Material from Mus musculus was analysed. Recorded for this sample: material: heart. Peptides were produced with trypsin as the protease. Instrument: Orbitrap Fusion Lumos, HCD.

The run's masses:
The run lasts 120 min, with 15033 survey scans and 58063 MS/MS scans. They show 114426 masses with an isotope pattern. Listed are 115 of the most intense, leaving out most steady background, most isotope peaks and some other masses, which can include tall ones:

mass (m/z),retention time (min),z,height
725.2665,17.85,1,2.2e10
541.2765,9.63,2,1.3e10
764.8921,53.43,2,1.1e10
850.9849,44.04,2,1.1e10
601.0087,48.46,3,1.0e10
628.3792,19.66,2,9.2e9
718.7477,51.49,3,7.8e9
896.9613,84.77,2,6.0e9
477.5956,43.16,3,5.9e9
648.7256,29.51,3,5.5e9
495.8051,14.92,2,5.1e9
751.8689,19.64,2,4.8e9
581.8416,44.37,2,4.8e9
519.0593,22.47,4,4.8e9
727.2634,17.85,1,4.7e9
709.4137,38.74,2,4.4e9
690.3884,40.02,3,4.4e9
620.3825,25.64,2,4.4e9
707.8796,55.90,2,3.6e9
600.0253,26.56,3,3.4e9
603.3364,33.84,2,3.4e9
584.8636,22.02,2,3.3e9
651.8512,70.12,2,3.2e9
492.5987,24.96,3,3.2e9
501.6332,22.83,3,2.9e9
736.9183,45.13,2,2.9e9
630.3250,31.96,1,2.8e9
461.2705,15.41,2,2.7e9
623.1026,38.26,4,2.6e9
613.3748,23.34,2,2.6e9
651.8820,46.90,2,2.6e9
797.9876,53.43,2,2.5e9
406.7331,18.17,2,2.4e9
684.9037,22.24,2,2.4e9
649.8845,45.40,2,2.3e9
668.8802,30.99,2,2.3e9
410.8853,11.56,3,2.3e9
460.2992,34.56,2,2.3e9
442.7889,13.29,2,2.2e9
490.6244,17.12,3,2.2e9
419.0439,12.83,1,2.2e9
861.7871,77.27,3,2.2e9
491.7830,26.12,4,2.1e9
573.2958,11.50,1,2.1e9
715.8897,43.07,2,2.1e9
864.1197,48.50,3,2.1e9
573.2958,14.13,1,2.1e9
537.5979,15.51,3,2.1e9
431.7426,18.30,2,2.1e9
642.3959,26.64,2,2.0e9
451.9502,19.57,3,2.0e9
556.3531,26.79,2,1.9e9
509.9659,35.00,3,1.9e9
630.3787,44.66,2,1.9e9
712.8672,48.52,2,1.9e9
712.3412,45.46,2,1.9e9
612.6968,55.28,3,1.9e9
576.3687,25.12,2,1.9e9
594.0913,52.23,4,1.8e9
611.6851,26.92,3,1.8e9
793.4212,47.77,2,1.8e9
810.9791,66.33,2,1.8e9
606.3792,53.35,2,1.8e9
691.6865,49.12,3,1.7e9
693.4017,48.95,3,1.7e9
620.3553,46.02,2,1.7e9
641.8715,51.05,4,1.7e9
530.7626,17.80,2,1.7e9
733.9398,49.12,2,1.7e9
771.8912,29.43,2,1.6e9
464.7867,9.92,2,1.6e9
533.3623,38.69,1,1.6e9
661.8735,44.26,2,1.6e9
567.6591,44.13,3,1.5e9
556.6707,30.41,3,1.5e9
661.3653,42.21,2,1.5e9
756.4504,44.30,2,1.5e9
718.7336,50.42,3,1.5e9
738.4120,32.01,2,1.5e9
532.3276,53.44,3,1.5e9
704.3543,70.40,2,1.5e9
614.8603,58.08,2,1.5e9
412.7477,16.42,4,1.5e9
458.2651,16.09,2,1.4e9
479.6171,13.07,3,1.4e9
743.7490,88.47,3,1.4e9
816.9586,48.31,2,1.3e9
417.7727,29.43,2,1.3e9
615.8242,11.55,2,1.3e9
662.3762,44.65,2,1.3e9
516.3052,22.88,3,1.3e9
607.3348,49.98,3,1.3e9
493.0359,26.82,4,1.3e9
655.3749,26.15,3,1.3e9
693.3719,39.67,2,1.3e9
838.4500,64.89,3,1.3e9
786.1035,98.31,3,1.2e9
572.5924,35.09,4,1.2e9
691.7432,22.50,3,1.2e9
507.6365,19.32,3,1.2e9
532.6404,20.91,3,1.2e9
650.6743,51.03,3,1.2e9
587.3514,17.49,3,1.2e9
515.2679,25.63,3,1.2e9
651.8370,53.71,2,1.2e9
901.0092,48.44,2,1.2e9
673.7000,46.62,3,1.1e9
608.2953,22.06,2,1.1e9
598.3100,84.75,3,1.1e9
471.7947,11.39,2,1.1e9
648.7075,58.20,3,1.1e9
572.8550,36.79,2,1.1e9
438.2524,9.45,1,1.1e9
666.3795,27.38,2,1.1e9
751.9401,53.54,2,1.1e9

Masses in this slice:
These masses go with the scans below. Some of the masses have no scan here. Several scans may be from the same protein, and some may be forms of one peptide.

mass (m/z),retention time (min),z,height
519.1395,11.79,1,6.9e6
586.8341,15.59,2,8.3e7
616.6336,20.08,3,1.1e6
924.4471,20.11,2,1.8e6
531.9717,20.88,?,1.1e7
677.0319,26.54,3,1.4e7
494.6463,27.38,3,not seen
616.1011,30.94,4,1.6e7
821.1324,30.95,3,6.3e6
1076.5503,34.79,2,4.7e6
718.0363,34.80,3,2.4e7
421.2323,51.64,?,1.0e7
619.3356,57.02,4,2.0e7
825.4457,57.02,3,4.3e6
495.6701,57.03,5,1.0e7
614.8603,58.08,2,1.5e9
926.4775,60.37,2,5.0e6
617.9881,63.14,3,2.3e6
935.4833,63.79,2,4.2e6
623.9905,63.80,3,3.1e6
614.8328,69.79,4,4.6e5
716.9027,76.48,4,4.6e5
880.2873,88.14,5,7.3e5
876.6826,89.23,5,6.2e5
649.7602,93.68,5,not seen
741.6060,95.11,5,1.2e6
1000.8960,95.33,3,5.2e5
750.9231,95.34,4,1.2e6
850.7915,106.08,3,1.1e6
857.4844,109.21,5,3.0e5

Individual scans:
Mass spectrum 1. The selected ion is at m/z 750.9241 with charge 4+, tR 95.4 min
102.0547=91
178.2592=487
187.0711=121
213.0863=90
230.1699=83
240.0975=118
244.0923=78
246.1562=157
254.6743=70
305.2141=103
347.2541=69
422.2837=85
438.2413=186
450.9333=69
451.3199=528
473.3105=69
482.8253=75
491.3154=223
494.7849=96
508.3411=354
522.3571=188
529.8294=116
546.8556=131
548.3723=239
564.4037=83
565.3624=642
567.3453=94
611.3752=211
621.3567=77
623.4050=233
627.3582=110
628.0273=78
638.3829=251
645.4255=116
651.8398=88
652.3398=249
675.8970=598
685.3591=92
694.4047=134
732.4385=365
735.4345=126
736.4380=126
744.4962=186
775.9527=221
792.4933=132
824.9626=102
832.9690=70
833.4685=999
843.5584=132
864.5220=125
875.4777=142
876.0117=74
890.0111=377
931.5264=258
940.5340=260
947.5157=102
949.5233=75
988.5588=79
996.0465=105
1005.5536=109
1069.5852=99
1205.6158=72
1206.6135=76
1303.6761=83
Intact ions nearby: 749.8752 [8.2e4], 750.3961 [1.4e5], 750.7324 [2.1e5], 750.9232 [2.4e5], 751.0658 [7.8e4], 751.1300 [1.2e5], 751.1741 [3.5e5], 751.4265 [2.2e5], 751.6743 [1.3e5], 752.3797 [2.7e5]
Top hit: [+304.2071]-K[+304.2071]NLQEEISDLTEQLGEGGK[+304.2071]
ID confidence: 0.99
Explained peaks: b(9)++ (833.4685), y(3) (565.3624), b(6)++ (675.8970), y(1) (451.3199), b(10)++ (890.0111), b(7)++ (732.4385), y(2) (508.3411), b(11)++ (940.5340), b(11)-H2O++ (931.5264), y(2)-NH3 (491.3154), b(8)++ (775.9527), b(5)++ (611.3752), y(4) (694.4047), b(4)++ (546.8556), internal GE (187.0711), b(12)-H2O++ (996.0465), intact tag (305.2141), b(9)-NH3++ (824.9626), imm. E (102.0547), internal GEG (244.0923), b(3)++ (482.8253), y(2)++ (254.6743)

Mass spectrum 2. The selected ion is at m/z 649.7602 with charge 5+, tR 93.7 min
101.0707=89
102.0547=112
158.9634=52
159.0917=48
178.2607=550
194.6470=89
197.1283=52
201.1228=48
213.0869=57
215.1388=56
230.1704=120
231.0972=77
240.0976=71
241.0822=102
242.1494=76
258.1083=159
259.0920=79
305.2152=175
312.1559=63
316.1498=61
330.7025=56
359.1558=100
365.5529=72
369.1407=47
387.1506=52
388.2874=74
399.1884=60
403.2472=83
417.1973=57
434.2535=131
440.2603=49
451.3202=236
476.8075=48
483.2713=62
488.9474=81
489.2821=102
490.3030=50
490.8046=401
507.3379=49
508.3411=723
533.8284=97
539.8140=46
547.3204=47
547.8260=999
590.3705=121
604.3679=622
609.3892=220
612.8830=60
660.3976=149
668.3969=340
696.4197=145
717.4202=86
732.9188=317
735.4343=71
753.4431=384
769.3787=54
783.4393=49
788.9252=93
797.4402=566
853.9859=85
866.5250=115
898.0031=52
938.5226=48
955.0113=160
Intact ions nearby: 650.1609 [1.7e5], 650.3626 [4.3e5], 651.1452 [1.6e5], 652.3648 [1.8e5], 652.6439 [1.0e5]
Top hit: [+304.2071]-ENK[+304.2071]NLQEEISDLTEQLGEGGK[+304.2071] with an M+1 precursor
ID confidence: 0.98
Explained peaks: b(4)++ (547.8260), y(2) (508.3411), b(5)++ (604.3679), b(8)++ (797.4402), b(3)++ (490.8046), b(6)++ (668.3969), b(7)++ (732.9188), y(1) (451.3202), intact tag (305.2152), b(11)++ (955.0113), internal QE (258.1083), b(1) (434.2535), imm. E (102.0547), internal EE-H2O (241.0822), internal TEQ (359.1558), b(8)-NH3++ (788.9252), imm. Q (101.0707), b(9)++ (853.9859), internal EE (259.0920), internal TE (231.0972), internal LQ (242.1494), internal QE-H2O (240.0976), internal ISD (316.1498), internal SDLT (417.1973), internal TE-H2O (213.0869), internal LT (215.1388), internal QEE (387.1506), internal LT-H2O (197.1283), internal IS (201.1228), internal QEE-H2O (369.1407)

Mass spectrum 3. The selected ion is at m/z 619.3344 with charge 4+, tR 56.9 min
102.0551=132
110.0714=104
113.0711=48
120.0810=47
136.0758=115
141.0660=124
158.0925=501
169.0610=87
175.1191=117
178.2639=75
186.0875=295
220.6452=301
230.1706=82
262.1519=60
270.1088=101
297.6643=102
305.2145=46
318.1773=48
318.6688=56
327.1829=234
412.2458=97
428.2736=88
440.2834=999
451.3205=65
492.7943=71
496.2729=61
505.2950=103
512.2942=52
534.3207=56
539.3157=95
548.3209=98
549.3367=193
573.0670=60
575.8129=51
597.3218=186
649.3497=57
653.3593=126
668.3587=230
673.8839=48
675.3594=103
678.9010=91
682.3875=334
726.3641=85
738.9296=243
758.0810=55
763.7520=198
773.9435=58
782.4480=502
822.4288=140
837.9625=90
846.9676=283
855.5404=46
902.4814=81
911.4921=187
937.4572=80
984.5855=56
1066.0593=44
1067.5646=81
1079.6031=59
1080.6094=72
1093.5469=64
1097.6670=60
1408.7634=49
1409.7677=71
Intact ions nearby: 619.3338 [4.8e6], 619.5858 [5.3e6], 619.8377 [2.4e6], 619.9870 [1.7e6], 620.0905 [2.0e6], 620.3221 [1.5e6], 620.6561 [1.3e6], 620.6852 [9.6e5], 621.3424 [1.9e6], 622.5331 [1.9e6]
Top hit: [+304.2071]-NAYEESLEHLETFK[+304.2071]R
ID confidence: 0.99
Explained peaks: y(10)++ (782.4480), y(1)-NH3 (158.0925), y(8)++ (682.3875), y(11)++ (846.9676), y(9)++ (738.9296), y(6)++ (549.3367), y(12)++ (911.4921), imm. E (102.0551), b(3) (653.3593), y(1) (175.1191), imm. Y (136.0758), imm. H (110.0714), y(7)+++ (412.2458), y(11)-H2O++ (837.9625), y(4)++ (428.2736), y(12)-H2O++ (902.4814), y(5)++ (492.7943), b(7)-H2O (1093.5469), y(6) (1097.6670), y(5) (984.5855), imm. F (120.0810), intact tag (305.2145), y(4) (855.5404)

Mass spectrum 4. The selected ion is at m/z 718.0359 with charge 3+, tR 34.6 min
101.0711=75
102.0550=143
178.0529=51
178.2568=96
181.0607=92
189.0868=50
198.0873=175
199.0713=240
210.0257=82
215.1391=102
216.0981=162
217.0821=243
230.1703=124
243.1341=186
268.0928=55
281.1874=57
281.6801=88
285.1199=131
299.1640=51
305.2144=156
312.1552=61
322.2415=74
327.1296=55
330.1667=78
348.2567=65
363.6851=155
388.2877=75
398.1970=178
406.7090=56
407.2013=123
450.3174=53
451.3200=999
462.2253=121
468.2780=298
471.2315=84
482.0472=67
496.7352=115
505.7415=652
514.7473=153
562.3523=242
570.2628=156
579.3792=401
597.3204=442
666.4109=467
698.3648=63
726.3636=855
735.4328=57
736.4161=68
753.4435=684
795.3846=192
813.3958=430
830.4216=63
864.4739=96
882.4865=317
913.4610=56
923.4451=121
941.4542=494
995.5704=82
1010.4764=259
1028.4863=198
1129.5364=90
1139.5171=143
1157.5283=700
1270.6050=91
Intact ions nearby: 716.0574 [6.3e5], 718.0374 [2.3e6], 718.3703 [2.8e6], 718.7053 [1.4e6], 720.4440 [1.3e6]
Top hit: [+304.2071]-YEESQSELESSQK[+304.2071]
ID confidence: 0.99
Explained peaks: y(1) (451.3200), b(3) (726.3636), b(7) (1157.5283), y(4) (753.4435), b(5) (941.4542), y(3) (666.4109), b(2) (597.3204), b(4) (813.3958), y(2) (579.3792), y(5) (882.4865), b(1) (468.2780), b(6)-H2O (1010.4764), internal ES (217.0821), y(2)-NH3 (562.3523), internal ES-H2O (199.0713), b(6) (1028.4863), b(4)-H2O (795.3846), internal EL (243.1341), internal SQ-H2O (198.0873), internal SQ (216.0981), intact tag (305.2144), imm. E (102.0550), b(7)-H2O (1139.5171), b(5)-H2O (923.4451), internal EL-CO (215.1391), y(5)-H2O (864.4739), b(8) (1270.6050), a(7) (1129.5364), y(2)-NH3++ (281.6801), y(6) (995.5704), internal SEL (330.1667), imm. Q (101.0711), y(4)-NH3 (736.4161), a(3) (698.3648), internal SEL-H2O (312.1552), y(4)-H2O (735.4328), a(5) (913.4610), internal ES-CO (189.0868)

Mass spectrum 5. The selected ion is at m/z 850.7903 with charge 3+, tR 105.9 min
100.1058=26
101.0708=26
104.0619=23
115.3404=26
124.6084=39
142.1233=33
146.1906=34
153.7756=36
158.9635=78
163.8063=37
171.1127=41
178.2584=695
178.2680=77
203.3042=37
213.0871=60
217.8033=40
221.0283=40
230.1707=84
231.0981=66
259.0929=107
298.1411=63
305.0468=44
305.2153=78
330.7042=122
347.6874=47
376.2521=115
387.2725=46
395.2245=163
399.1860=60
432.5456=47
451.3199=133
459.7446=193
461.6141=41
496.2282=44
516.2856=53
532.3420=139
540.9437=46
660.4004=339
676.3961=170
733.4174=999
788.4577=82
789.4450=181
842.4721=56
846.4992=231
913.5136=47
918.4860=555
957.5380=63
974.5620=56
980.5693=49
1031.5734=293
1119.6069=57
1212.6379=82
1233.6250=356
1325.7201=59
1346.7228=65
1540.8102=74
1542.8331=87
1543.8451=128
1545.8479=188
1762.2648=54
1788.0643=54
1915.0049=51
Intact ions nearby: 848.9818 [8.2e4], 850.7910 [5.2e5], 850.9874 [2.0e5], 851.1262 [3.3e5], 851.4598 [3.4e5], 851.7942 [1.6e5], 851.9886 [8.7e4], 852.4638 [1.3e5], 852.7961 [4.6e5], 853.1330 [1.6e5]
Top hit: [+304.2071]-NLQEEISDLTEQLGE[-18.0106]GGK[+304.2071]
ID confidence: 0.85
Other candidates: something unlisted (prob. 0.15)
Explained peaks: y(5) (733.4174), b(5) (918.4860), b(8) (1233.6250), b(3) (660.4004), b(6) (1031.5734), y(6) (846.4992), b(4) (789.4450), y(4) (676.3961), b(2) (532.3420), y(1) (451.3199), internal EE (259.0929), intact tag (305.2153), internal TE (231.0981), b(9) (1346.7228), y(7)-NH3 (957.5380), internal TE-H2O (213.0871), y(7) (974.5620), internal LG (171.1127), imm. Q (101.0708)

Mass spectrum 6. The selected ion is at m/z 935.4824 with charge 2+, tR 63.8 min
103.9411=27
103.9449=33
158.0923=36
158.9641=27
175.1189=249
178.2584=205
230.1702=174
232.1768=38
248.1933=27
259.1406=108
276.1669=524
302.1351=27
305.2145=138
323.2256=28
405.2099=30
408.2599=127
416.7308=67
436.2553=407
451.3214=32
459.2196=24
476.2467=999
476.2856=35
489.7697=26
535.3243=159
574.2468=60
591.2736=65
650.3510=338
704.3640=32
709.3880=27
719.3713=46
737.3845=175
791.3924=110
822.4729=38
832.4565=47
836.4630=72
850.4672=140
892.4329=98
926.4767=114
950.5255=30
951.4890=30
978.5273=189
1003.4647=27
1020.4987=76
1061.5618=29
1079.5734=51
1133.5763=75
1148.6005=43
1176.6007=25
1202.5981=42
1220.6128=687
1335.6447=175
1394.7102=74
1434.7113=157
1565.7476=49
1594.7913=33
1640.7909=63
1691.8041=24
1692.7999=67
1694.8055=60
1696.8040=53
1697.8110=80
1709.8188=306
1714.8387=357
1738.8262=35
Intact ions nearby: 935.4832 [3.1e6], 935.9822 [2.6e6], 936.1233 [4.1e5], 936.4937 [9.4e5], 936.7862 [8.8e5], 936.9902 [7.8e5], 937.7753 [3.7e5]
Top hit: [+304.2071]-MVDSLQTSLDAETR
ID confidence: 0.99
Explained peaks: y(4) (476.2467), y(11) (1220.6128), y(2) (276.1669), b(1) (436.2553), b(3) (650.3510), y(1) (175.1189), b(6) (978.5273), b(4) (737.3845), y(12) (1335.6447), b(2) (535.3243), y(13) (1434.7113), b(5) (850.4672), intact tag (305.2145), a(1) (408.2599), precursor-H2O++ (926.4767), y(7) (791.3924), y(2)-NH3 (259.1406), y(8) (892.4329), y(9) (1020.4987), y(10) (1133.5763), b(10) (1394.7102), y(5) (591.2736), y(5)-NH3 (574.2468), b(7) (1079.5734), b(5)-H2O (832.4565), b(4)-H2O (719.3713), b(8)-H2O (1148.6005), y(11)-H2O (1202.5981), a(5) (822.4729), y(1)-NH3 (158.0923), b(12) (1594.7913), y(6) (704.3640), y(3) (405.2099), a(6) (950.5255), b(7)-H2O (1061.5618), a(4) (709.3880), y(9)-NH3 (1003.4647), internal VDS (302.1351), y(4)-NH3 (459.2196)

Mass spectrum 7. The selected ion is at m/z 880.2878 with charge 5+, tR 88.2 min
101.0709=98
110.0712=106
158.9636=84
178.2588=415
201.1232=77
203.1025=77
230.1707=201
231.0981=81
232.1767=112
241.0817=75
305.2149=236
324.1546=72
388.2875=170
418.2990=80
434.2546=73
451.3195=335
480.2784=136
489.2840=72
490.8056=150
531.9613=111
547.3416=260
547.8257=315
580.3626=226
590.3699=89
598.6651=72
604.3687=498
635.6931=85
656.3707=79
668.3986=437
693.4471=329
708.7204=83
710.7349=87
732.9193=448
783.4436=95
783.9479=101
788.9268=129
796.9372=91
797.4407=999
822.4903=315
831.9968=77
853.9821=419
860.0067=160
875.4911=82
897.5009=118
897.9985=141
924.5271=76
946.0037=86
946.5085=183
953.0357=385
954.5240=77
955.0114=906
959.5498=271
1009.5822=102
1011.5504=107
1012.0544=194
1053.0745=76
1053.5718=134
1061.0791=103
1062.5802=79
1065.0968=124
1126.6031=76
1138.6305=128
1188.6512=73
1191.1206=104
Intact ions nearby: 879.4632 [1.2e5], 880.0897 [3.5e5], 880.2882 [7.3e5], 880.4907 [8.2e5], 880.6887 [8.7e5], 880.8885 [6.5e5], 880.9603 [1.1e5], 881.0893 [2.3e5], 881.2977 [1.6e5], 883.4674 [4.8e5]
Top hit: [+304.2071]-ENK[+304.2071]NLQEEISDLTEQLGEGGK[+304.2071]NVHELEK[+304.2071]
ID confidence: 0.99
Explained peaks: b(8)++ (797.4407), b(11)++ (955.0114), b(5)++ (604.3687), b(7)++ (732.9193), b(6)++ (668.3986), b(9)++ (853.9821), y(12)++ (953.0357), y(1) (451.3195), y(3) (693.4471), b(4)++ (547.8257), y(4) (822.4903), y(5) (959.5498), intact tag (305.2149), y(2) (580.3626), b(12)++ isotope (1012.0544), b(11)-H2O++ isotope (946.5085), y(10)++ (860.0067), b(3)++ (490.8056), b(10)++ isotope (897.9985), y(5)++ (480.2784), b(13)-NH3++ (1053.5718), b(8)-NH3++ (788.9268), y(14)-NH3++ (1065.0968), b(10)++ (897.5009), b(12)++ (1011.5504), imm. H (110.0712), y(13)++ (1009.5822), imm. Q (101.0709), b(11)-H2O++ (946.0037), y(12)+++ (635.6931), internal TE (231.0981), internal IS (201.1232), internal TE-CO (203.1025), y(11)++ (924.5271), b(14)++ (1126.6031), b(13)-H2O++ (1053.0745), y(16)++ (1188.6512), b(1) (434.2546)

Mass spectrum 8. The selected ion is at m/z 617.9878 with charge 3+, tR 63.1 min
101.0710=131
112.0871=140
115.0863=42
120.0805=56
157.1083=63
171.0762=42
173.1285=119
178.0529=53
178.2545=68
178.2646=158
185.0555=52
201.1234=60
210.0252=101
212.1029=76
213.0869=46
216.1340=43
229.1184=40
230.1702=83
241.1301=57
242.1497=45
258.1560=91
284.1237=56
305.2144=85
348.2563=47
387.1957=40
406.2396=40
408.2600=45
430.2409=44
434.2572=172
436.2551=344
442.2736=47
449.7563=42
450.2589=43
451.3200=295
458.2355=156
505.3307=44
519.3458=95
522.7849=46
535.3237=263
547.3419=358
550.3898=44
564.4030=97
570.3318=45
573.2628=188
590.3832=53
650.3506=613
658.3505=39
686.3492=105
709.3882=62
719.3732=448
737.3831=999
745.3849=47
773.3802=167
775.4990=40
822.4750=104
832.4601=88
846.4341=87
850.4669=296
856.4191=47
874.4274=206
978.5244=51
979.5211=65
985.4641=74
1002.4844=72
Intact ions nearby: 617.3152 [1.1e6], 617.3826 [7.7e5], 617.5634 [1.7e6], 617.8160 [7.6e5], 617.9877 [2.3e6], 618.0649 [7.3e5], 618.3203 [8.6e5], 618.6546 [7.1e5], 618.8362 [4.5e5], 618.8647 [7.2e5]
Compared with scan 6, this peptide measures about 18.01 Da lighter. Shared peaks include scan 6's b(1), b(2), b(3), b(4), b(5) and b(6). Moved by the same mass: scan 6's y(2) to 258.1560, y(3) to 387.1957, y(4) to 458.2355, y(5) to 573.2628, y(6) to 686.3492.
Top hit: [+304.2071]-MVDSLQTSLDAET[-18.0106]R
ID confidence: 0.70
Other candidates: something unlisted (prob. 0.30)
Explained peaks: b(4) (737.3831), b(3) (650.3506), b(4)-H2O (719.3732), b(1) (436.2551), b(5) (850.4669), b(2) (535.3237), y(8) (874.4274), y(5) (573.2628), y(7) (773.3802), y(4) (458.2355), imm. R-NH3 (112.0871), imm. Q (101.0710), internal SL-CO (173.1285), y(6) (686.3492), a(5) (822.4750), y(2) (258.1560), b(5)-H2O (832.4601), intact tag (305.2144), y(9)-NH3 (985.4641), y(9) (1002.4844), y(1)-H2O (157.1083), a(4) (709.3882), internal SL (201.1234), y(2)-NH3 (241.1301), internal AET[-18.0106] (284.1237), b(6) (978.5244), y(8)-H2O (856.4191), internal ET[-18.0106] (213.0869), internal LQ (242.1497), a(1) (408.2600), y(3) (387.1957), internal LD (229.1184)

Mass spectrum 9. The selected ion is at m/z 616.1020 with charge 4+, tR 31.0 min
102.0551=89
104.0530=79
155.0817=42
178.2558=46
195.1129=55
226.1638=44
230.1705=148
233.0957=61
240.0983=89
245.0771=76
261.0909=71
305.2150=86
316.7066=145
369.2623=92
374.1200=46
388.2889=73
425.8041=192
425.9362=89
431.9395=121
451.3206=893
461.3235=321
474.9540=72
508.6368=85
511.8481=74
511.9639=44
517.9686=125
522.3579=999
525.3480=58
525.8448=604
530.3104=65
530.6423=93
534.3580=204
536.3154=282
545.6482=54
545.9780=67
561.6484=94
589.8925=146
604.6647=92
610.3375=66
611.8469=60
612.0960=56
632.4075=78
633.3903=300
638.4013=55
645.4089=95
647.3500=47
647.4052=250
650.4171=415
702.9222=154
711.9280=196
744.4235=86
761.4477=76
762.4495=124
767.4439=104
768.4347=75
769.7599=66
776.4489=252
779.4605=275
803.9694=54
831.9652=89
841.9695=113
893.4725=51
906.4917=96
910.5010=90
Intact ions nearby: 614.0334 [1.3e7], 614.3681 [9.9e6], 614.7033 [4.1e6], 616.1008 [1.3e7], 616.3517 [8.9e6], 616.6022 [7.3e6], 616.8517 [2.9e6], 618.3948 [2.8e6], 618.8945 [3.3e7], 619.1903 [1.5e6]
Top hit: [+304.2071]-KLAEK[+304.2071]DEEMEQAK[+304.2071]
ID confidence: 0.85
Other candidates: K[+304.2071]LAEK[+304.2071]DEEMEQAK[+304.2071] (prob. 0.05)
The doubt is over which residue is modified.
Explained peaks (best match): y(2) (522.3579), y(1) (451.3206), y(3) (650.4171), y(3)-NH3 (633.3903), y(4) (779.4605), b(8)++ (776.4489), b(6)++ (647.4052), b(7)++ (711.9280), b(7)-H2O++ (702.9222), b(5)++ (589.8925), b(8)+++ (517.9686), b(6)+++ (431.9395), b(9)++ (841.9695), b(8)-H2O++ (767.4439), b(10)++ (906.4917), b(9)+++ (561.6484), b(10)+++ (604.6647), y(5) (910.5010), imm. E (102.0551), intact tag (305.2150), imm. M (104.0530), y(3)-H2O (632.4075), internal DE (245.0771), y(4)-H2O (761.4477), b(7)+++ (474.9540), internal EM (261.0909), internal EM-CO (233.0957), precursor-NH3++++ (611.8469), precursor-NH3++++ isotope (612.0960), b(6)-H2O++ (638.4013), y(5)-NH3 (893.4725), b(11)+++ (647.3500), internal DEE (374.1200), y(1)++ (226.1638)

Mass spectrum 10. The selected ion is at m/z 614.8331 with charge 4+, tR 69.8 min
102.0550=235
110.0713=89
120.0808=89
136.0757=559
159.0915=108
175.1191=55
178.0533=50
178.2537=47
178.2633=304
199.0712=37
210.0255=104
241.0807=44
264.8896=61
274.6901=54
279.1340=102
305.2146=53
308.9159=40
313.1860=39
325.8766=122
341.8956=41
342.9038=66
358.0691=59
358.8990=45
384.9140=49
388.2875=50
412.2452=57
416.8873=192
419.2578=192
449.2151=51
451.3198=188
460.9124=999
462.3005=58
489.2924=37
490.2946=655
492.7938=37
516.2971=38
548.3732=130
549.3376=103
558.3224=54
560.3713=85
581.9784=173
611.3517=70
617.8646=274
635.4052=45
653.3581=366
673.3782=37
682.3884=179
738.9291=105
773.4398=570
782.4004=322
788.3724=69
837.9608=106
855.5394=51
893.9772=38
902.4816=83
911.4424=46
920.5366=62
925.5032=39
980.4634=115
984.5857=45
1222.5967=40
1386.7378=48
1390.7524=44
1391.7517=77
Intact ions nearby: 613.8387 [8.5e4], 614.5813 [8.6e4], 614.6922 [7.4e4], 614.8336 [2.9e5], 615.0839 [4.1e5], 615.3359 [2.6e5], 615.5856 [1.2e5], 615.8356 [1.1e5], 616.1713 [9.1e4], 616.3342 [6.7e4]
Relative to scan 3, the neutral mass is about 18.01 Da lighter. Recurring here: scan 3's y(1), y(4), y(5), y(5)++, y(6)++, y(7)+++, y(8)++ and y(9)++. Shifted by that mass, divided by the ion's charge: that scan's y(10)++ to 773.4398, y(11)++ to 837.9608, y(12)++ to 902.4816.
Top hit: [+304.2071]-NAYEES[-18.0106]LEHLETFK[+304.2071]R
ID confidence: 0.90
Explained peaks: b(2) (490.2946), y(10)++ (773.4398), imm. Y (136.0757), b(3) (653.3581), b(4) (782.4004), y(7)++ (617.8646), imm. E (102.0550), b(1) (419.2578), y(8)++ (682.3884), b(6) (980.4634), y(11)++ (837.9608), y(9)++ (738.9291), y(6)++ (549.3376), imm. H (110.0713), imm. F (120.0808), y(12)++ (902.4816), a(2) (462.3005), y(7)+++ (412.2452), y(1) (175.1191), intact tag (305.2146), internal S[-18.0106]LEH (449.2151), y(4) (855.5394), b(5) (911.4424), y(5) (984.5857), b(8) (1222.5967), y(12)-NH3++ (893.9772), internal ES[-18.0106] (199.0712), y(5)++ (492.7938), y(8)-H2O++ (673.3782)

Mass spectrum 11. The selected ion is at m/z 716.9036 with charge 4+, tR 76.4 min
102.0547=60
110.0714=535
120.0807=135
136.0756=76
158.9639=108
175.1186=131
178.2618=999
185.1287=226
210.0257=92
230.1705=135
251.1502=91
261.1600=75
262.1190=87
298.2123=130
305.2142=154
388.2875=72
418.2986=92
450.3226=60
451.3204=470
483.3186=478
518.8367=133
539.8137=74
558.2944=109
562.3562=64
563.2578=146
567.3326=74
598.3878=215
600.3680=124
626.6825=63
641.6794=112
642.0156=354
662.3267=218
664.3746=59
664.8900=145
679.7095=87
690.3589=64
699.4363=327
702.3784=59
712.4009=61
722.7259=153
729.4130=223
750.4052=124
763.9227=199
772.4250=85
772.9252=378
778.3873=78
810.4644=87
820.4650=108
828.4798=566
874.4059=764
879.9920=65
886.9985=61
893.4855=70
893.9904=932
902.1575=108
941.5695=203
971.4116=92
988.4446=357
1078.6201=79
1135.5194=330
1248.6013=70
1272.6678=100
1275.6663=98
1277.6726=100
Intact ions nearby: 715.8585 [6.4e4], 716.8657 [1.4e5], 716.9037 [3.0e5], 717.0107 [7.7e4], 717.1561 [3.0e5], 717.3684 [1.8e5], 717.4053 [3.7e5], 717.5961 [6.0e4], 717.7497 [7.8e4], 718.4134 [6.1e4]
Top hit: [+304.2071]-LK[+304.2071]N[+0.9840]AYEESLEHLETFK[+304.2071]
ID confidence: 0.99
Explained peaks: b(10)++ (893.9904), y(4) (828.4798), imm. H (110.0714), b(3)++ (483.3186), y(1) (451.3204), b(8)++ (772.9252), b(11)+++ (642.0156), y(3) (699.4363), b(7)++ (729.4130), y(2) (598.3878), y(5) (941.5695), b(8)-H2O++ (763.9227), intact tag (305.2142), b(13)+++ (722.7259), b(6)++ (664.8900), imm. F (120.0807), b(4)++ (518.8367), b(5)++ (600.3680), b(9)-H2O++ (820.4650), b(1) (418.2986), internal HL (251.1502), y(4)-H2O (810.4644), b(12)+++ (679.7095), y(6) (1078.6201), imm. Y (136.0756), y(6)++ (539.8137), precursor-H2O++++ (712.4009), imm. E (102.0547)

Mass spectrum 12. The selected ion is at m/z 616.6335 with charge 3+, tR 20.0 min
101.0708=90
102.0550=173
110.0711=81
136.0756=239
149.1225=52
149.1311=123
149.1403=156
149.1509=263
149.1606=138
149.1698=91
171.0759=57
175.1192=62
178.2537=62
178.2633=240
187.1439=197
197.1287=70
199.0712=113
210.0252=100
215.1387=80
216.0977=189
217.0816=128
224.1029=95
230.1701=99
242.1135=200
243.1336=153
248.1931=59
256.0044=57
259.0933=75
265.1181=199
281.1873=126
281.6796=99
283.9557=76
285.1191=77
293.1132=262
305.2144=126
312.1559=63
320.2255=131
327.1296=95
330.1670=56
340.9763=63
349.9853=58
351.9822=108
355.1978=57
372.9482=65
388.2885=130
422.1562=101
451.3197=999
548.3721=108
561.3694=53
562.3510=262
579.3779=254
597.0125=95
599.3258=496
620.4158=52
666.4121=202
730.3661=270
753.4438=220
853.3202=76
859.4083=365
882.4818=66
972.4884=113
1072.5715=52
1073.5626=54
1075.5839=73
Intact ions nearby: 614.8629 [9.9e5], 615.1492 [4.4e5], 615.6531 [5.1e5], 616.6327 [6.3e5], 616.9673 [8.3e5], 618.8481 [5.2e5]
Compared with scan 4, the neutral mass is about 304.21 Da lighter. The peaks in common include that scan's y(1), y(2), y(3), y(4) and y(5). Moved by the same mass: that scan's b(2) to 293.1132, b(3) to 422.1562, b(7) to 853.3202.
Top hit: YEESQSELESSQK[+304.2071]
ID confidence: 0.99
Explained peaks: y(1) (451.3197), b(2) (293.1132), y(2)-NH3 (562.3510), y(2) (579.3779), imm. Y (136.0756), y(4) (753.4438), y(3) (666.4121), a(2) (265.1181), imm. E (102.0550), intact tag (305.2144), b(3) (422.1562), y(2)-NH3++ (281.6796), imm. Q (101.0708), b(7) (853.3202), y(5) (882.4818), internal SEL-H2O (312.1559), internal SEL (330.1670), y(2)-H2O (561.3694)

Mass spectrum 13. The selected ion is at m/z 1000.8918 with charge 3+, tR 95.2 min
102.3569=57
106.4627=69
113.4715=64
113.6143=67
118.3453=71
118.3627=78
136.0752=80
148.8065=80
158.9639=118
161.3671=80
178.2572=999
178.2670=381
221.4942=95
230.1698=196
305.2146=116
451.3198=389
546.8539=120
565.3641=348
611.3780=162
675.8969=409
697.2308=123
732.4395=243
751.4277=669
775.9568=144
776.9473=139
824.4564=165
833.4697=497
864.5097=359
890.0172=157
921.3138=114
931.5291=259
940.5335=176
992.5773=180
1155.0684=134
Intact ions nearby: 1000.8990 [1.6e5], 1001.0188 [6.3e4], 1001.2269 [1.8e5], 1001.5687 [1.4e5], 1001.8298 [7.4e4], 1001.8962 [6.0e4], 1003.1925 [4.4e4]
Same neutral mass as scan 1, in a different charge state and at about the same time. Recurring here: scan 1's b(6)++, b(7)++, b(8)++, b(9)++, b(10)++, b(11)++, y(1) and y(3).
Top hit: [+304.2071]-K[+304.2071]NLQEEISDLTEQLGEGGK[+304.2071]
ID confidence: 0.99
Explained peaks: y(5) (751.4277), b(9)++ (833.4697), b(6)++ (675.8969), y(1) (451.3198), y(6) (864.5097), y(3) (565.3641), b(11)-H2O++ (931.5291), b(7)++ (732.4395), y(7) (992.5773), b(11)++ (940.5335), b(9)-H2O++ (824.4564), b(5)++ (611.3780), b(10)++ (890.0172), b(8)++ (775.9568), b(4)++ (546.8539), intact tag (305.2146)

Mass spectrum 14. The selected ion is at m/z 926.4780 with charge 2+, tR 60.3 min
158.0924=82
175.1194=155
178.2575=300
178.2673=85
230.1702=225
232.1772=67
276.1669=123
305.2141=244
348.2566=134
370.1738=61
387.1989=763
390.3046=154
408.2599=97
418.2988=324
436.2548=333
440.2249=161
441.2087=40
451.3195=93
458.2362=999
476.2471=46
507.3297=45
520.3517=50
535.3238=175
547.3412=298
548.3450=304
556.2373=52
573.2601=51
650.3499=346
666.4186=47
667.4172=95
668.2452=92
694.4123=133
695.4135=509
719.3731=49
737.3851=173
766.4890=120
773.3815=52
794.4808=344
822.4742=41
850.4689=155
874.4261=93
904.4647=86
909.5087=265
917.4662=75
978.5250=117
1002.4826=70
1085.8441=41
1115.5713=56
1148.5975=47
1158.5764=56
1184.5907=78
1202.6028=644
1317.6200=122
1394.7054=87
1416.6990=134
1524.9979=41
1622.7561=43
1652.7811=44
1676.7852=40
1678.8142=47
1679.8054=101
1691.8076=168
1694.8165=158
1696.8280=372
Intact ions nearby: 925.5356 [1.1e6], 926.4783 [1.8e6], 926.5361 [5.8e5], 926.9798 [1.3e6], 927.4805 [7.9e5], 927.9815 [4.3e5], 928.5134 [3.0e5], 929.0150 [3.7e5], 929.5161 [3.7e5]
Relative to scan 6, the neutral mass is about 18.01 Da lighter. Shared peaks include scan 6's b(2), b(3), b(4), b(5), b(6), b(10), y(1) and y(2). Shifted by that mass: scan 6's y(3) to 387.1989, y(4) to 458.2362, y(5) to 573.2601, y(7) to 773.3815, y(8) to 874.4261.
Top hit: [+304.2071]-MVDSLQTSLDAE[-18.0106]TR
ID confidence: 0.85
Other candidates: something unlisted (prob. 0.15)
Explained peaks: y(4) (458.2362), y(3) (387.1989), y(11) (1202.6028), b(3) (650.3499), b(1) (436.2548), intact tag (305.2141), b(2) (535.3238), b(4) (737.3851), y(4)-H2O (440.2249), b(5) (850.4689), y(1) (175.1194), y(13) (1416.6990), y(2) (276.1669), y(12) (1317.6200), b(6) (978.5250), a(1) (408.2599), y(8) (874.4261), b(10) (1394.7054), y(1)-NH3 (158.0924), y(11)-H2O (1184.5907), precursor-H2O++ (917.4662), y(9) (1002.4826), y(3)-NH3 (370.1738), y(10) (1115.5713), y(5)-NH3 (556.2373), y(7) (773.3815), y(5) (573.2601), b(4)-H2O (719.3731), b(8)-H2O (1148.5975), a(2) (507.3297), a(5) (822.4742), y(4)-NH3 (441.2087)

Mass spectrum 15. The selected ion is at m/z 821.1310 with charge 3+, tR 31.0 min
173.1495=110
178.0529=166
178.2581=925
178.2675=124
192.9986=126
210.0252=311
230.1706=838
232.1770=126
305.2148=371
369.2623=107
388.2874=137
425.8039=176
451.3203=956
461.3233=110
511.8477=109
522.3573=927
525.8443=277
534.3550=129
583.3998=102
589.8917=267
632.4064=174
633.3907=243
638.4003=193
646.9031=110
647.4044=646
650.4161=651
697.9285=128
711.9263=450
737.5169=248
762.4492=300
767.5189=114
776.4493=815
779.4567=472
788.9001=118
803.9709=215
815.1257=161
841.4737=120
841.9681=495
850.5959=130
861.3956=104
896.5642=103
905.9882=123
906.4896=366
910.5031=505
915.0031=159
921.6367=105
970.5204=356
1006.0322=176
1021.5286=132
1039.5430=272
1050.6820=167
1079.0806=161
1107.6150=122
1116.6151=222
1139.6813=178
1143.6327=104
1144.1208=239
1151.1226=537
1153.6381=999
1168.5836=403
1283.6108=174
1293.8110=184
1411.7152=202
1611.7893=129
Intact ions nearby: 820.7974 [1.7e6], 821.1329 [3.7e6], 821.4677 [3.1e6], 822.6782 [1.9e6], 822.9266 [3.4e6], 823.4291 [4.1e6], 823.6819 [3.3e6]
Same neutral mass as scan 9, in a different charge state and at about the same time. The peaks in common include scan 9's b(8)++, b(9)++, b(10)++, y(1), y(2), y(3), y(4) and y(5).
Top hit: [+304.2071]-KLAEK[+304.2071]DEEMEQAK[+304.2071]
ID confidence: 0.80
Other candidates: K[+304.2071]LAEK[+304.2071]DEEMEQAK[+304.2071] (prob. 0.15)
The doubt is over which residue is modified.
Explained peaks (best match): y(1) (451.3203), y(2) (522.3573), b(8)++ (776.4493), y(3) (650.4161), b(6)++ (647.4044), y(5) (910.5031), b(9)++ (841.9681), y(4) (779.4567), b(7)++ (711.9263), y(7) (1168.5836), intact tag (305.2148), b(10)++ (906.4896), b(11)++ (970.5204), y(6) (1039.5430), b(5)++ (589.8917), y(3)-NH3 (633.3907), b(6)-H2O++ (638.4003), b(6) (1293.8110), b(12)++ (1006.0322), y(3)-H2O (632.4064), y(8) (1283.6108), precursor-H2O+++ (815.1257), y(6)-H2O (1021.5286)

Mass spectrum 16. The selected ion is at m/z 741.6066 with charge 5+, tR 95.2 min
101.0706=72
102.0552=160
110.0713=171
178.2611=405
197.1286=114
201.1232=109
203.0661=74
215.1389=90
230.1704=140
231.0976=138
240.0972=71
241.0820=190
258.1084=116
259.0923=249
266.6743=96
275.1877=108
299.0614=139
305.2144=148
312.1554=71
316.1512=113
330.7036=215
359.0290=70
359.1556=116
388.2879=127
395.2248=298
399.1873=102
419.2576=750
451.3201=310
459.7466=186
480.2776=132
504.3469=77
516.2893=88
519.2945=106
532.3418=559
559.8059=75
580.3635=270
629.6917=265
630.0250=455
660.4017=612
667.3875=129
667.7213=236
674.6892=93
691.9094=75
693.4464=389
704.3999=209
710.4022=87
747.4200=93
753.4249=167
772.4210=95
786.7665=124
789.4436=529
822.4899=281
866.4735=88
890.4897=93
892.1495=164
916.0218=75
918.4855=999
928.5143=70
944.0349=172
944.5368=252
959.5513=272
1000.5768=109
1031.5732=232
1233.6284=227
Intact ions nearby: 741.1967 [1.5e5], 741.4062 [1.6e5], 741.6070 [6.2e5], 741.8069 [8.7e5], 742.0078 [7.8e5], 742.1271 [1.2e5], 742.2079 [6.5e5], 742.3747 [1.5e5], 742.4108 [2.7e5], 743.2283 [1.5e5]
Compared with scan 5, this peptide measures about 1153.65 Da heavier. The peaks in common include that scan's b(2), b(3), b(4), b(5), b(6), b(8) and y(1).
Top hit: [+304.2071]-NLQEEISDLTEQLGE[-18.0106]GGK[+304.2071]NVHELEK[+304.2071]
ID confidence: 0.80
Other candidates: something unlisted (prob. 0.20)
Explained peaks: b(5) (918.4855), b(1) (419.2576), b(3) (660.4017), b(2) (532.3418), b(4) (789.4436), y(12)+++ isotope (630.0250), y(3) (693.4464), y(1) (451.3201), y(4) (822.4899), y(5) (959.5513), y(2) (580.3635), y(12)+++ (629.6917), y(12)++ isotope (944.5368), internal EE (259.0923), y(13)+++ isotope (667.7213), b(6) (1031.5732), b(8) (1233.6284), internal EE-H2O (241.0820), y(12)++ (944.0349), imm. H (110.0713), imm. E (102.0552), intact tag (305.2144), internal TE (231.0976), y(5)++ (480.2776), y(13)+++ (667.3875), y(16)+++ (786.7665), internal TEQ (359.1556), internal QE (258.1084), internal LT-H2O (197.1286), internal ISD (316.1512), y(13)++ (1000.5768), internal IS (201.1232), b(4)-NH3 (772.4210), a(5) (890.4897), internal LT (215.1389), a(2) (504.3469), internal SD (203.0661), imm. Q (101.0706), internal QE-H2O (240.0972)

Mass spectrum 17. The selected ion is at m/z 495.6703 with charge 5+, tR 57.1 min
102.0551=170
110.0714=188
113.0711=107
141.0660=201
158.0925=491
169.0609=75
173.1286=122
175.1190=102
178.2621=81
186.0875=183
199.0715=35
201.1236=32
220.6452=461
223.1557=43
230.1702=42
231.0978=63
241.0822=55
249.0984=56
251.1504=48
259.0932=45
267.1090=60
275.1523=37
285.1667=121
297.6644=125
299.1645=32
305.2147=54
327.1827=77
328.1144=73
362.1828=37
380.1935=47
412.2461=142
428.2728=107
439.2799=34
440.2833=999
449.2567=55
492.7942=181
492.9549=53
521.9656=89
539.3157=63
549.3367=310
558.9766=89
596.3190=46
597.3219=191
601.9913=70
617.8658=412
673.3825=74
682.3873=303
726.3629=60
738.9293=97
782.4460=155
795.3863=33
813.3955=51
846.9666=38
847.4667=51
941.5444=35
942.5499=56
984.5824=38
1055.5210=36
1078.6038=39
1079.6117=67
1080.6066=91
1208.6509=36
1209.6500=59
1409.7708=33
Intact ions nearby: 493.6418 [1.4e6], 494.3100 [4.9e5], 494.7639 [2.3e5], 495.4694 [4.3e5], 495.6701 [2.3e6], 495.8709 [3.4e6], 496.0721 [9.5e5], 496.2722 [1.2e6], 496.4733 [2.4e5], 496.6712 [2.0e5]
Same neutral mass as scan 3, in a different charge state and at about the same time. Recurring here: that scan's y(5), y(5)++, y(6)++, y(7)+++, y(8)++, y(9)++, y(10)++ and y(11)++.
Top hit: [+304.2071]-NAYEESLEHLETFK[+304.2071]R
ID confidence: 0.99
Explained peaks: y(1)-NH3 (158.0925), y(7)++ (617.8658), y(6)++ (549.3367), y(8)++ (682.3873), imm. H (110.0714), y(5)++ (492.7942), imm. E (102.0551), y(10)++ (782.4460), y(7)+++ (412.2461), y(4)++ (428.2728), y(1) (175.1190), y(9)++ (738.9293), y(10)+++ (521.9656), y(8)-H2O++ (673.3825), intact tag (305.2147), y(9)+++ (492.9549), y(11)++ isotope (847.4667), internal LEH (380.1935), y(11)++ (846.9666), y(5) (984.5824), internal LEH-H2O (362.1828)

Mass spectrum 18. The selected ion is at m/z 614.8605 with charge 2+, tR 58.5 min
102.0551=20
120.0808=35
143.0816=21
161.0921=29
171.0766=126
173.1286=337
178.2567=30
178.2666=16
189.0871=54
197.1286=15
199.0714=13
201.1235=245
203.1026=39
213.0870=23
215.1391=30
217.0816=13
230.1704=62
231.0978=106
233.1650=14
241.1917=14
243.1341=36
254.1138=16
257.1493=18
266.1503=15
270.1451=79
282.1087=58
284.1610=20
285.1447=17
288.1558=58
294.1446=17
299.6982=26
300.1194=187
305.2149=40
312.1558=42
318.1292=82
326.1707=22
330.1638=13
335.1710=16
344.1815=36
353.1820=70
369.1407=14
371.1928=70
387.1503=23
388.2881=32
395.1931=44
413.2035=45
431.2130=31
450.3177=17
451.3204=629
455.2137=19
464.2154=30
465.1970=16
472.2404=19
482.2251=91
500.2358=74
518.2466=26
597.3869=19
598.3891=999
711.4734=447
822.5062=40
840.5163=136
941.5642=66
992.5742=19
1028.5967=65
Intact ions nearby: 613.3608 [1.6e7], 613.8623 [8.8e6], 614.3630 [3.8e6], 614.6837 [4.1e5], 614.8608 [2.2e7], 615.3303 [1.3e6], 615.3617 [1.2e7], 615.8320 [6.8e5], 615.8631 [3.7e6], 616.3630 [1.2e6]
Top hit: SLSTELFK[+304.2071]
ID confidence: 0.50
Other candidates: SLSTEIFK[+304.2071] (prob. 0.50)
Leucine and isoleucine cannot be told apart here.
Explained peaks (best match): y(2) (598.3891), y(1) (451.3204), y(3) (711.4734), a(2) (173.1286), b(2) (201.1235), internal STE-H2O (300.1194), y(4) (840.5163), internal ST-H2O (171.0766), internal TE (231.0978), internal STE (318.1292), b(3)-H2O (270.1451), b(5)-H2O (500.2358), b(4)-H2O (371.1928), y(5) (941.5642), y(6) (1028.5967), b(3) (288.1558), internal ST (189.0871), intact tag (305.2149), y(4)-H2O (822.5062), internal TE-CO (203.1026), internal EL (243.1341), internal TEL (344.1815), imm. F (120.0808), internal LSTE (431.2130), internal EL-CO (215.1391), internal ST-CO (161.0921), b(5) (518.2466), internal TE-H2O (213.0870), internal TEL-H2O (326.1707), imm. E (102.0551)

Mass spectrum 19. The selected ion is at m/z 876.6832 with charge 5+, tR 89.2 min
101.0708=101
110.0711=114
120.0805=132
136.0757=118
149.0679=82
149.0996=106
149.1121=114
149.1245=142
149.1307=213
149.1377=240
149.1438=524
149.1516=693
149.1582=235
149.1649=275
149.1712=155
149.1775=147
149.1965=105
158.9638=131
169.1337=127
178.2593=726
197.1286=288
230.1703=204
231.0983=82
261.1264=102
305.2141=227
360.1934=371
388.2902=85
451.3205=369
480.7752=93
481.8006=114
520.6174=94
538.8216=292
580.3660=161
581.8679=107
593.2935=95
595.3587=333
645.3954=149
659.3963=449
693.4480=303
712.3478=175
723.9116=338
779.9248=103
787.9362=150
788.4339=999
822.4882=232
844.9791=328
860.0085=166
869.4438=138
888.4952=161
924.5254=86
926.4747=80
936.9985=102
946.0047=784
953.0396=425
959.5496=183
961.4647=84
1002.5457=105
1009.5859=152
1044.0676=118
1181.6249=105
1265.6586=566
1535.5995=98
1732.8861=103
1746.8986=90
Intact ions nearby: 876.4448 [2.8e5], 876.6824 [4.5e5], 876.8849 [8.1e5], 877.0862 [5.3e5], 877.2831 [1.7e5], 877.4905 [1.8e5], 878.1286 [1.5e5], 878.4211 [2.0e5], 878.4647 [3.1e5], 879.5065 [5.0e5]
Compared with scan 7, the neutral mass is about 18.02 Da lighter. Shared peaks include that scan's y(2), y(3), y(4), y(5), y(10)++, y(11)++, y(12)++ and y(13)++. Moved by the same mass, divided by the ion's charge: scan 7's b(3)++ to 481.8006, b(4)++ to 538.8216, b(5)++ to 595.3587, b(6)++ to 659.3963, b(7)++ to 723.9116.
Top hit: [+304.2071]-E[-18.0106]NK[+304.2071]NLQEEISDLTEQLGEGGK[+304.2071]NVHELEK[+304.2071]
ID confidence: 0.85
Other candidates: something unlisted (prob. 0.15)
Explained peaks: b(8)++ (788.4339), b(11)++ (946.0047), b(6)++ (659.3963), y(12)++ (953.0396), y(1) (451.3205), b(7)++ (723.9116), b(5)++ (595.3587), b(9)++ (844.9791), y(3) (693.4480), b(4)++ (538.8216), y(4) (822.4882), intact tag (305.2141), y(5) (959.5496), y(10)++ (860.0085), b(10)++ (888.4952), y(2) (580.3660), y(13)++ (1009.5859), b(13)-H2O++ (1044.0676), b(3)++ (481.8006), imm. H (110.0711), b(12)++ (1002.5457), b(15)++ (1181.6249), b(8)-NH3++ (779.9248), b(11)-H2O++ (936.9985), imm. Q (101.0708), y(11)++ (924.5254), internal TE (231.0983)

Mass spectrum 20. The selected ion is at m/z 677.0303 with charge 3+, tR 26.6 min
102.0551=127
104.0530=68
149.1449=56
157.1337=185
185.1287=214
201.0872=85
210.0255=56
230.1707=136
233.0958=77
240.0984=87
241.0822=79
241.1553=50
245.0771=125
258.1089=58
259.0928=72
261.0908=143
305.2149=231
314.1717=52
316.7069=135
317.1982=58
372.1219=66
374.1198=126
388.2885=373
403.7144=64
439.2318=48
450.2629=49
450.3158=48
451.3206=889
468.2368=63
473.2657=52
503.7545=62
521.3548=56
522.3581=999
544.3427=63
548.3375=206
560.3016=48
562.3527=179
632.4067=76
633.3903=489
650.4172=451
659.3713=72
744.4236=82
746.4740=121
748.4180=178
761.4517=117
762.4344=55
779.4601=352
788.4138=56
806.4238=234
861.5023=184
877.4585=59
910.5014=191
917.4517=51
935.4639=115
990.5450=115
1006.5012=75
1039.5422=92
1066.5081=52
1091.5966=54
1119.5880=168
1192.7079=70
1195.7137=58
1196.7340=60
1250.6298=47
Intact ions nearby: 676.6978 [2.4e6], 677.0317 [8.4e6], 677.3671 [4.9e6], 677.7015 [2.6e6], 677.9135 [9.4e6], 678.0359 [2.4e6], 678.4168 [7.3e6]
Against scan 9, the neutral mass is about 432.31 Da lighter. Recurring here: that scan's y(1), y(2), y(3), y(4) and y(5). Moved by the same mass, divided by the ion's charge: that scan's b(8)++ to 560.3016 (b(7)++ here).
Top hit: LAEK[+304.2071]DEEMEQAK[+304.2071]
ID confidence: 0.99
Explained peaks: y(2) (522.3581), y(1) (451.3206), y(3)-NH3 (633.3903), y(3) (650.4172), y(4) (779.4601), internal EK[+304.2071]DE (806.4238), intact tag (305.2149), b(2) (185.1287), internal K[+304.2071]D (548.3375), y(5) (910.5014), a(2) (157.1337), b(5) (861.5023), internal EK[+304.2071] (562.3527), internal AEK[+304.2071]D (748.4180), b(7) (1119.5880), internal EM (261.0908), imm. E (102.0551), internal DEE (374.1198), internal DE (245.0771), b(4) (746.4740), y(4)-H2O (761.4517), b(6) (990.5450), y(6) (1039.5422), internal EQ-H2O (240.0984), internal AE (201.0872), internal EE-H2O (241.0822), internal EM-CO (233.0958), y(3)-H2O (632.4067), internal EE (259.0928), imm. M (104.0530), internal EK[+304.2071]-H2O (544.3427), y(3)-NH3++ (317.1982), internal EQ (258.1089), y(4)-NH3 (762.4344), a(7) (1091.5966), b(3) (314.1717), b(7)++ (560.3016), b(8) (1250.6298)

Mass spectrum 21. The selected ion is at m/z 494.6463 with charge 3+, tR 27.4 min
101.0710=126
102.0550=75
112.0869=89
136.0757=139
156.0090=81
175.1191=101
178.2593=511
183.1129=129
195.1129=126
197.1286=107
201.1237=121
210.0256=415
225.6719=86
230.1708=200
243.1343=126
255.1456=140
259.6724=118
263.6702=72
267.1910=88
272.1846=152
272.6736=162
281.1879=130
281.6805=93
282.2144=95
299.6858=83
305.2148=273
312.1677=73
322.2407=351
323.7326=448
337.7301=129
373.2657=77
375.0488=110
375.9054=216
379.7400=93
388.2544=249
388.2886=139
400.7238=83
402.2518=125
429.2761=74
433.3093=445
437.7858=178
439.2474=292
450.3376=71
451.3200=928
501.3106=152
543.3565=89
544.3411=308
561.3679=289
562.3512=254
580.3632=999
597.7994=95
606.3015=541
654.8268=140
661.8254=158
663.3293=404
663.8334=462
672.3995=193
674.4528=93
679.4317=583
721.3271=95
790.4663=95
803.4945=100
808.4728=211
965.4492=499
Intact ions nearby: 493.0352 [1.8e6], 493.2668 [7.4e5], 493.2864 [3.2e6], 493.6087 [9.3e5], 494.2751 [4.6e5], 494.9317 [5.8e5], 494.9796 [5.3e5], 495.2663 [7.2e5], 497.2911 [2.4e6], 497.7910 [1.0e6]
Top hit: [+304.2071]-KQLEVEK[+304.2071]
ID confidence: 0.80
Other candidates: something unlisted (prob. 0.20)
Explained peaks: y(2) (580.3632), y(1) (451.3200), y(3) (679.4317), b(1) (433.3093), b(2)-NH3 (544.3411), b(2) (561.3679), intact tag (305.2148), y(2)-H2O (562.3512), y(4) (808.4728), b(2)-NH3++ (272.6736), b(2)-H2O++ (272.1846), b(2)++ (281.1879), b(3)++ (337.7301), imm. Q (101.0710), b(4)++ (402.2518), b(4) (803.4945), y(4)-H2O (790.4663), y(2)-H2O++ (281.6805), b(3) (674.4528), b(2)-H2O (543.3565), imm. E (102.0550)

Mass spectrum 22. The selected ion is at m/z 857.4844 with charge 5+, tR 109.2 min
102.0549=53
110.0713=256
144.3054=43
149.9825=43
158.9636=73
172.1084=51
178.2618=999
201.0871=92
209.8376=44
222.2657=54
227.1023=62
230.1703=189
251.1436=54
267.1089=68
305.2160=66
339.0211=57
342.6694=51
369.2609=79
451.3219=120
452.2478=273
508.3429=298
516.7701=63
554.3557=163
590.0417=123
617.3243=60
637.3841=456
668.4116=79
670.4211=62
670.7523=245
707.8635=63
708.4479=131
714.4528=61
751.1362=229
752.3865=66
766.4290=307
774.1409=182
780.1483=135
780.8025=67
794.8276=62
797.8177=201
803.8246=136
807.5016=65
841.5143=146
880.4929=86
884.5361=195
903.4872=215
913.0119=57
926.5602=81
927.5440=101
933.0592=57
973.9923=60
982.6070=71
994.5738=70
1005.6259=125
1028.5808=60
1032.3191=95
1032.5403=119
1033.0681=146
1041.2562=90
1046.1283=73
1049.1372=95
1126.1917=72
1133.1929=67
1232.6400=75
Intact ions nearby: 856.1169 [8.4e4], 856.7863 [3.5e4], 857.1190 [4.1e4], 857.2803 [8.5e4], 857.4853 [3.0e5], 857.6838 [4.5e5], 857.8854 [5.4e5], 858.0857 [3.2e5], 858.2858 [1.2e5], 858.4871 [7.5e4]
Top hit: [+304.2071]-K[+304.2071]QLEVEK[+304.2071]LELQSALEEAEASLEHEEGK[+304.2071]
ID confidence: 0.99
Explained peaks: y(3) (637.3841), y(4) (766.4290), y(2) (508.3429), y(5)++ (452.2478), imm. H (110.0713), b(9)+++ (670.7523), b(11)+++ (751.1362), y(5) (903.4872), b(15)+++ (884.5361), b(4)++ (554.3557), b(14)+++ (841.5143), b(13)+++ (803.8246), b(12)+++ (780.1483), b(10)+++ (708.4479), b(9)++ (1005.6259), b(7)+++ (590.0417), y(1) (451.3219), y(6) (1032.5403), b(16)+++ (927.5440), internal EA (201.0871), b(6)++ (668.4116), b(1)++ (369.2609), y(8) (1232.6400), b(11)++ (1126.1917), internal EH (267.1089), y(11)++ (752.3865), intact tag (305.2160), y(6)++ (516.7701), y(10)-H2O++ (707.8635), imm. E (102.0549)

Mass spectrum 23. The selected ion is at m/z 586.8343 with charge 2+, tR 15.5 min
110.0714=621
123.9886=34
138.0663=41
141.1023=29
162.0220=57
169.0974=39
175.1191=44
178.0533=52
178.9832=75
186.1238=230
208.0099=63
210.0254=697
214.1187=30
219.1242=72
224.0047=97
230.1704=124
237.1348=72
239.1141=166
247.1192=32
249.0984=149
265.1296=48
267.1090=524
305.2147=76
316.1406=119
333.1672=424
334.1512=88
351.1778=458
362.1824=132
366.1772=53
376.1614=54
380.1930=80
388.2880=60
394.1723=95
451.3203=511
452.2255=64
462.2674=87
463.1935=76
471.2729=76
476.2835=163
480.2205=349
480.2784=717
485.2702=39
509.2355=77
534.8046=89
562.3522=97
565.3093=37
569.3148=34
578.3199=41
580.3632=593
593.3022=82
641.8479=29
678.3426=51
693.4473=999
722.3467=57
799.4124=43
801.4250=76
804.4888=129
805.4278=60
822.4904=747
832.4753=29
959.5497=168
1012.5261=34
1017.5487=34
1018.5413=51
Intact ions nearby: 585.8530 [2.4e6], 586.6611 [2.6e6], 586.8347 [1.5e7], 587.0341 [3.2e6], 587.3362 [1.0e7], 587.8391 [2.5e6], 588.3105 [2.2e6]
Relative to scan 7, the neutral mass is about 3224.75 Da lighter. Recurring here: that scan's y(1), y(2), y(3), y(4), y(5) and y(5)++.
Top hit: NVHELEK[+304.2071]
ID confidence: 0.98
Explained peaks: y(3) (693.4473), y(4) (822.4904), y(5)++ (480.2784), imm. H (110.0714), y(2) (580.3632), internal HE (267.1090), y(1) (451.3203), b(3) (351.1778), b(3)-H2O (333.1672), b(4) (480.2205), a(2) (186.1238), y(5) (959.5497), internal HE-CO (239.1141), internal HE-H2O (249.0984), internal HEL-H2O (362.1824), y(2)-H2O (562.3522), b(3)-NH3 (334.1512), b(5) (593.3022), internal HEL (380.1930), internal HELE (509.2355), y(5)-H2O++ (471.2729), intact tag (305.2147), b(4)-NH3 (463.1935), internal VH (237.1348), a(4) (452.2255), b(6) (722.3467), internal VHE (366.1772), precursor-NH3++ (578.3199), a(5) (565.3093), b(2) (214.1187)

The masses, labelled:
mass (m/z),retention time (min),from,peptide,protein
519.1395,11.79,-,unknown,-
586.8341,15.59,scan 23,NVHELEK[+304.2071],Myh6 (or a close relative)
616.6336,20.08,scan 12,YEESQSELESSQK[+304.2071],Myh6 (or a close relative)
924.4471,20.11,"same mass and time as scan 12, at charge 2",YEESQSELESSQK[+304.2071],Myh6 (or a close relative)
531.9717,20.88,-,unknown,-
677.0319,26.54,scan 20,LAEK[+304.2071]DEEMEQAK[+304.2071],Myh6 (or a close relative)
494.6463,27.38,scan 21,[+304.2071]-KQLEVEK[+304.2071] (uncertain),"Myh6, if the peptide is right"
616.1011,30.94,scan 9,[+304.2071]-KLAEK[+304.2071]DEEMEQAK[+304.2071] (site uncertain),Myh6 (or a close relative)
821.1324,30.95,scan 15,[+304.2071]-KLAEK[+304.2071]DEEMEQAK[+304.2071] (site uncertain),Myh6 (or a close relative)
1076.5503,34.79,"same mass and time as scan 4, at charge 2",[+304.2071]-YEESQSELESSQK[+304.2071],Myh6 (or a close relative)
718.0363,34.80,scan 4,[+304.2071]-YEESQSELESSQK[+304.2071],Myh6 (or a close relative)
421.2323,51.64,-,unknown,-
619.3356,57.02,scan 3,[+304.2071]-NAYEESLEHLETFK[+304.2071]R,Myh6 (or a close relative)
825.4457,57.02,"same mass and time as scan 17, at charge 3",[+304.2071]-NAYEESLEHLETFK[+304.2071]R,Myh6 (or a close relative)
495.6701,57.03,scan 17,[+304.2071]-NAYEESLEHLETFK[+304.2071]R,Myh6 (or a close relative)
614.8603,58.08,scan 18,SLSTELFK[+304.2071] (I or L uncertain),Myh6 (or a close relative)
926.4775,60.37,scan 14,[+304.2071]-MVDSLQTSLDAE[-18.0106]TR,Myh6 (or a close relative)
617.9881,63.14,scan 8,[+304.2071]-MVDSLQTSLDAET[-18.0106]R (uncertain),"Myh6 (or a close relative), if the peptide is right"
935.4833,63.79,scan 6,[+304.2071]-MVDSLQTSLDAETR,Myh6 (or a close relative)
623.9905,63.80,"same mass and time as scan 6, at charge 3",[+304.2071]-MVDSLQTSLDAETR,Myh6 (or a close relative)
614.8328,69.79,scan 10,[+304.2071]-NAYEES[-18.0106]LEHLETFK[+304.2071]R,Myh6 (or a close relative)
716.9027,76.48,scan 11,[+304.2071]-LK[+304.2071]N[+0.9840]AYEESLEHLETFK[+304.2071],Myh6 (or a close relative)
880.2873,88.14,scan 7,[+304.2071]-ENK[+304.2071]NLQEEISDLTEQLGEGGK[+304.2071]NVHELEK[+304.2071],Myh6
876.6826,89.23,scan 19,[+304.2071]-E[-18.0106]NK[+304.2071]NLQEEISDLTEQLGEGGK[+304.2071]NVHELEK[+304.2071],Myh6
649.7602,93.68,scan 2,[+304.2071]-ENK[+304.2071]NLQEEISDLTEQLGEGGK[+304.2071] with an M+1 precursor,Myh6
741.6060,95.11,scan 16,[+304.2071]-NLQEEISDLTEQLGE[-18.0106]GGK[+304.2071]NVHELEK[+304.2071] (uncertain),"Myh6, if the peptide is right"
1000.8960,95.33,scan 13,[+304.2071]-K[+304.2071]NLQEEISDLTEQLGEGGK[+304.2071],Myh6
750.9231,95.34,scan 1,[+304.2071]-K[+304.2071]NLQEEISDLTEQLGEGGK[+304.2071],Myh6
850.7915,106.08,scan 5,[+304.2071]-NLQEEISDLTEQLGE[-18.0106]GGK[+304.2071],Myh6
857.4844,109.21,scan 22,[+304.2071]-K[+304.2071]QLEVEK[+304.2071]LELQSALEEAEASLEHEEGK[+304.2071],Myh6

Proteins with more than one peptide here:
- Scans 1, 2, 3, 4, 5, 6, 7, 9, 10, 11, 12, 13, 14, 15, 17, 18, 19, 20, 22 and 23: 13 peptides of Myosin-6 (Myh6, Q02566). These scans cover residues 1462-1474, 1478-1530, 1533-1559, 1577-1589 and 1595-1608 of its 1938 residues. 8 of the peptides could also come from a close relative. Scans 8, 16 and 21 may belong here too.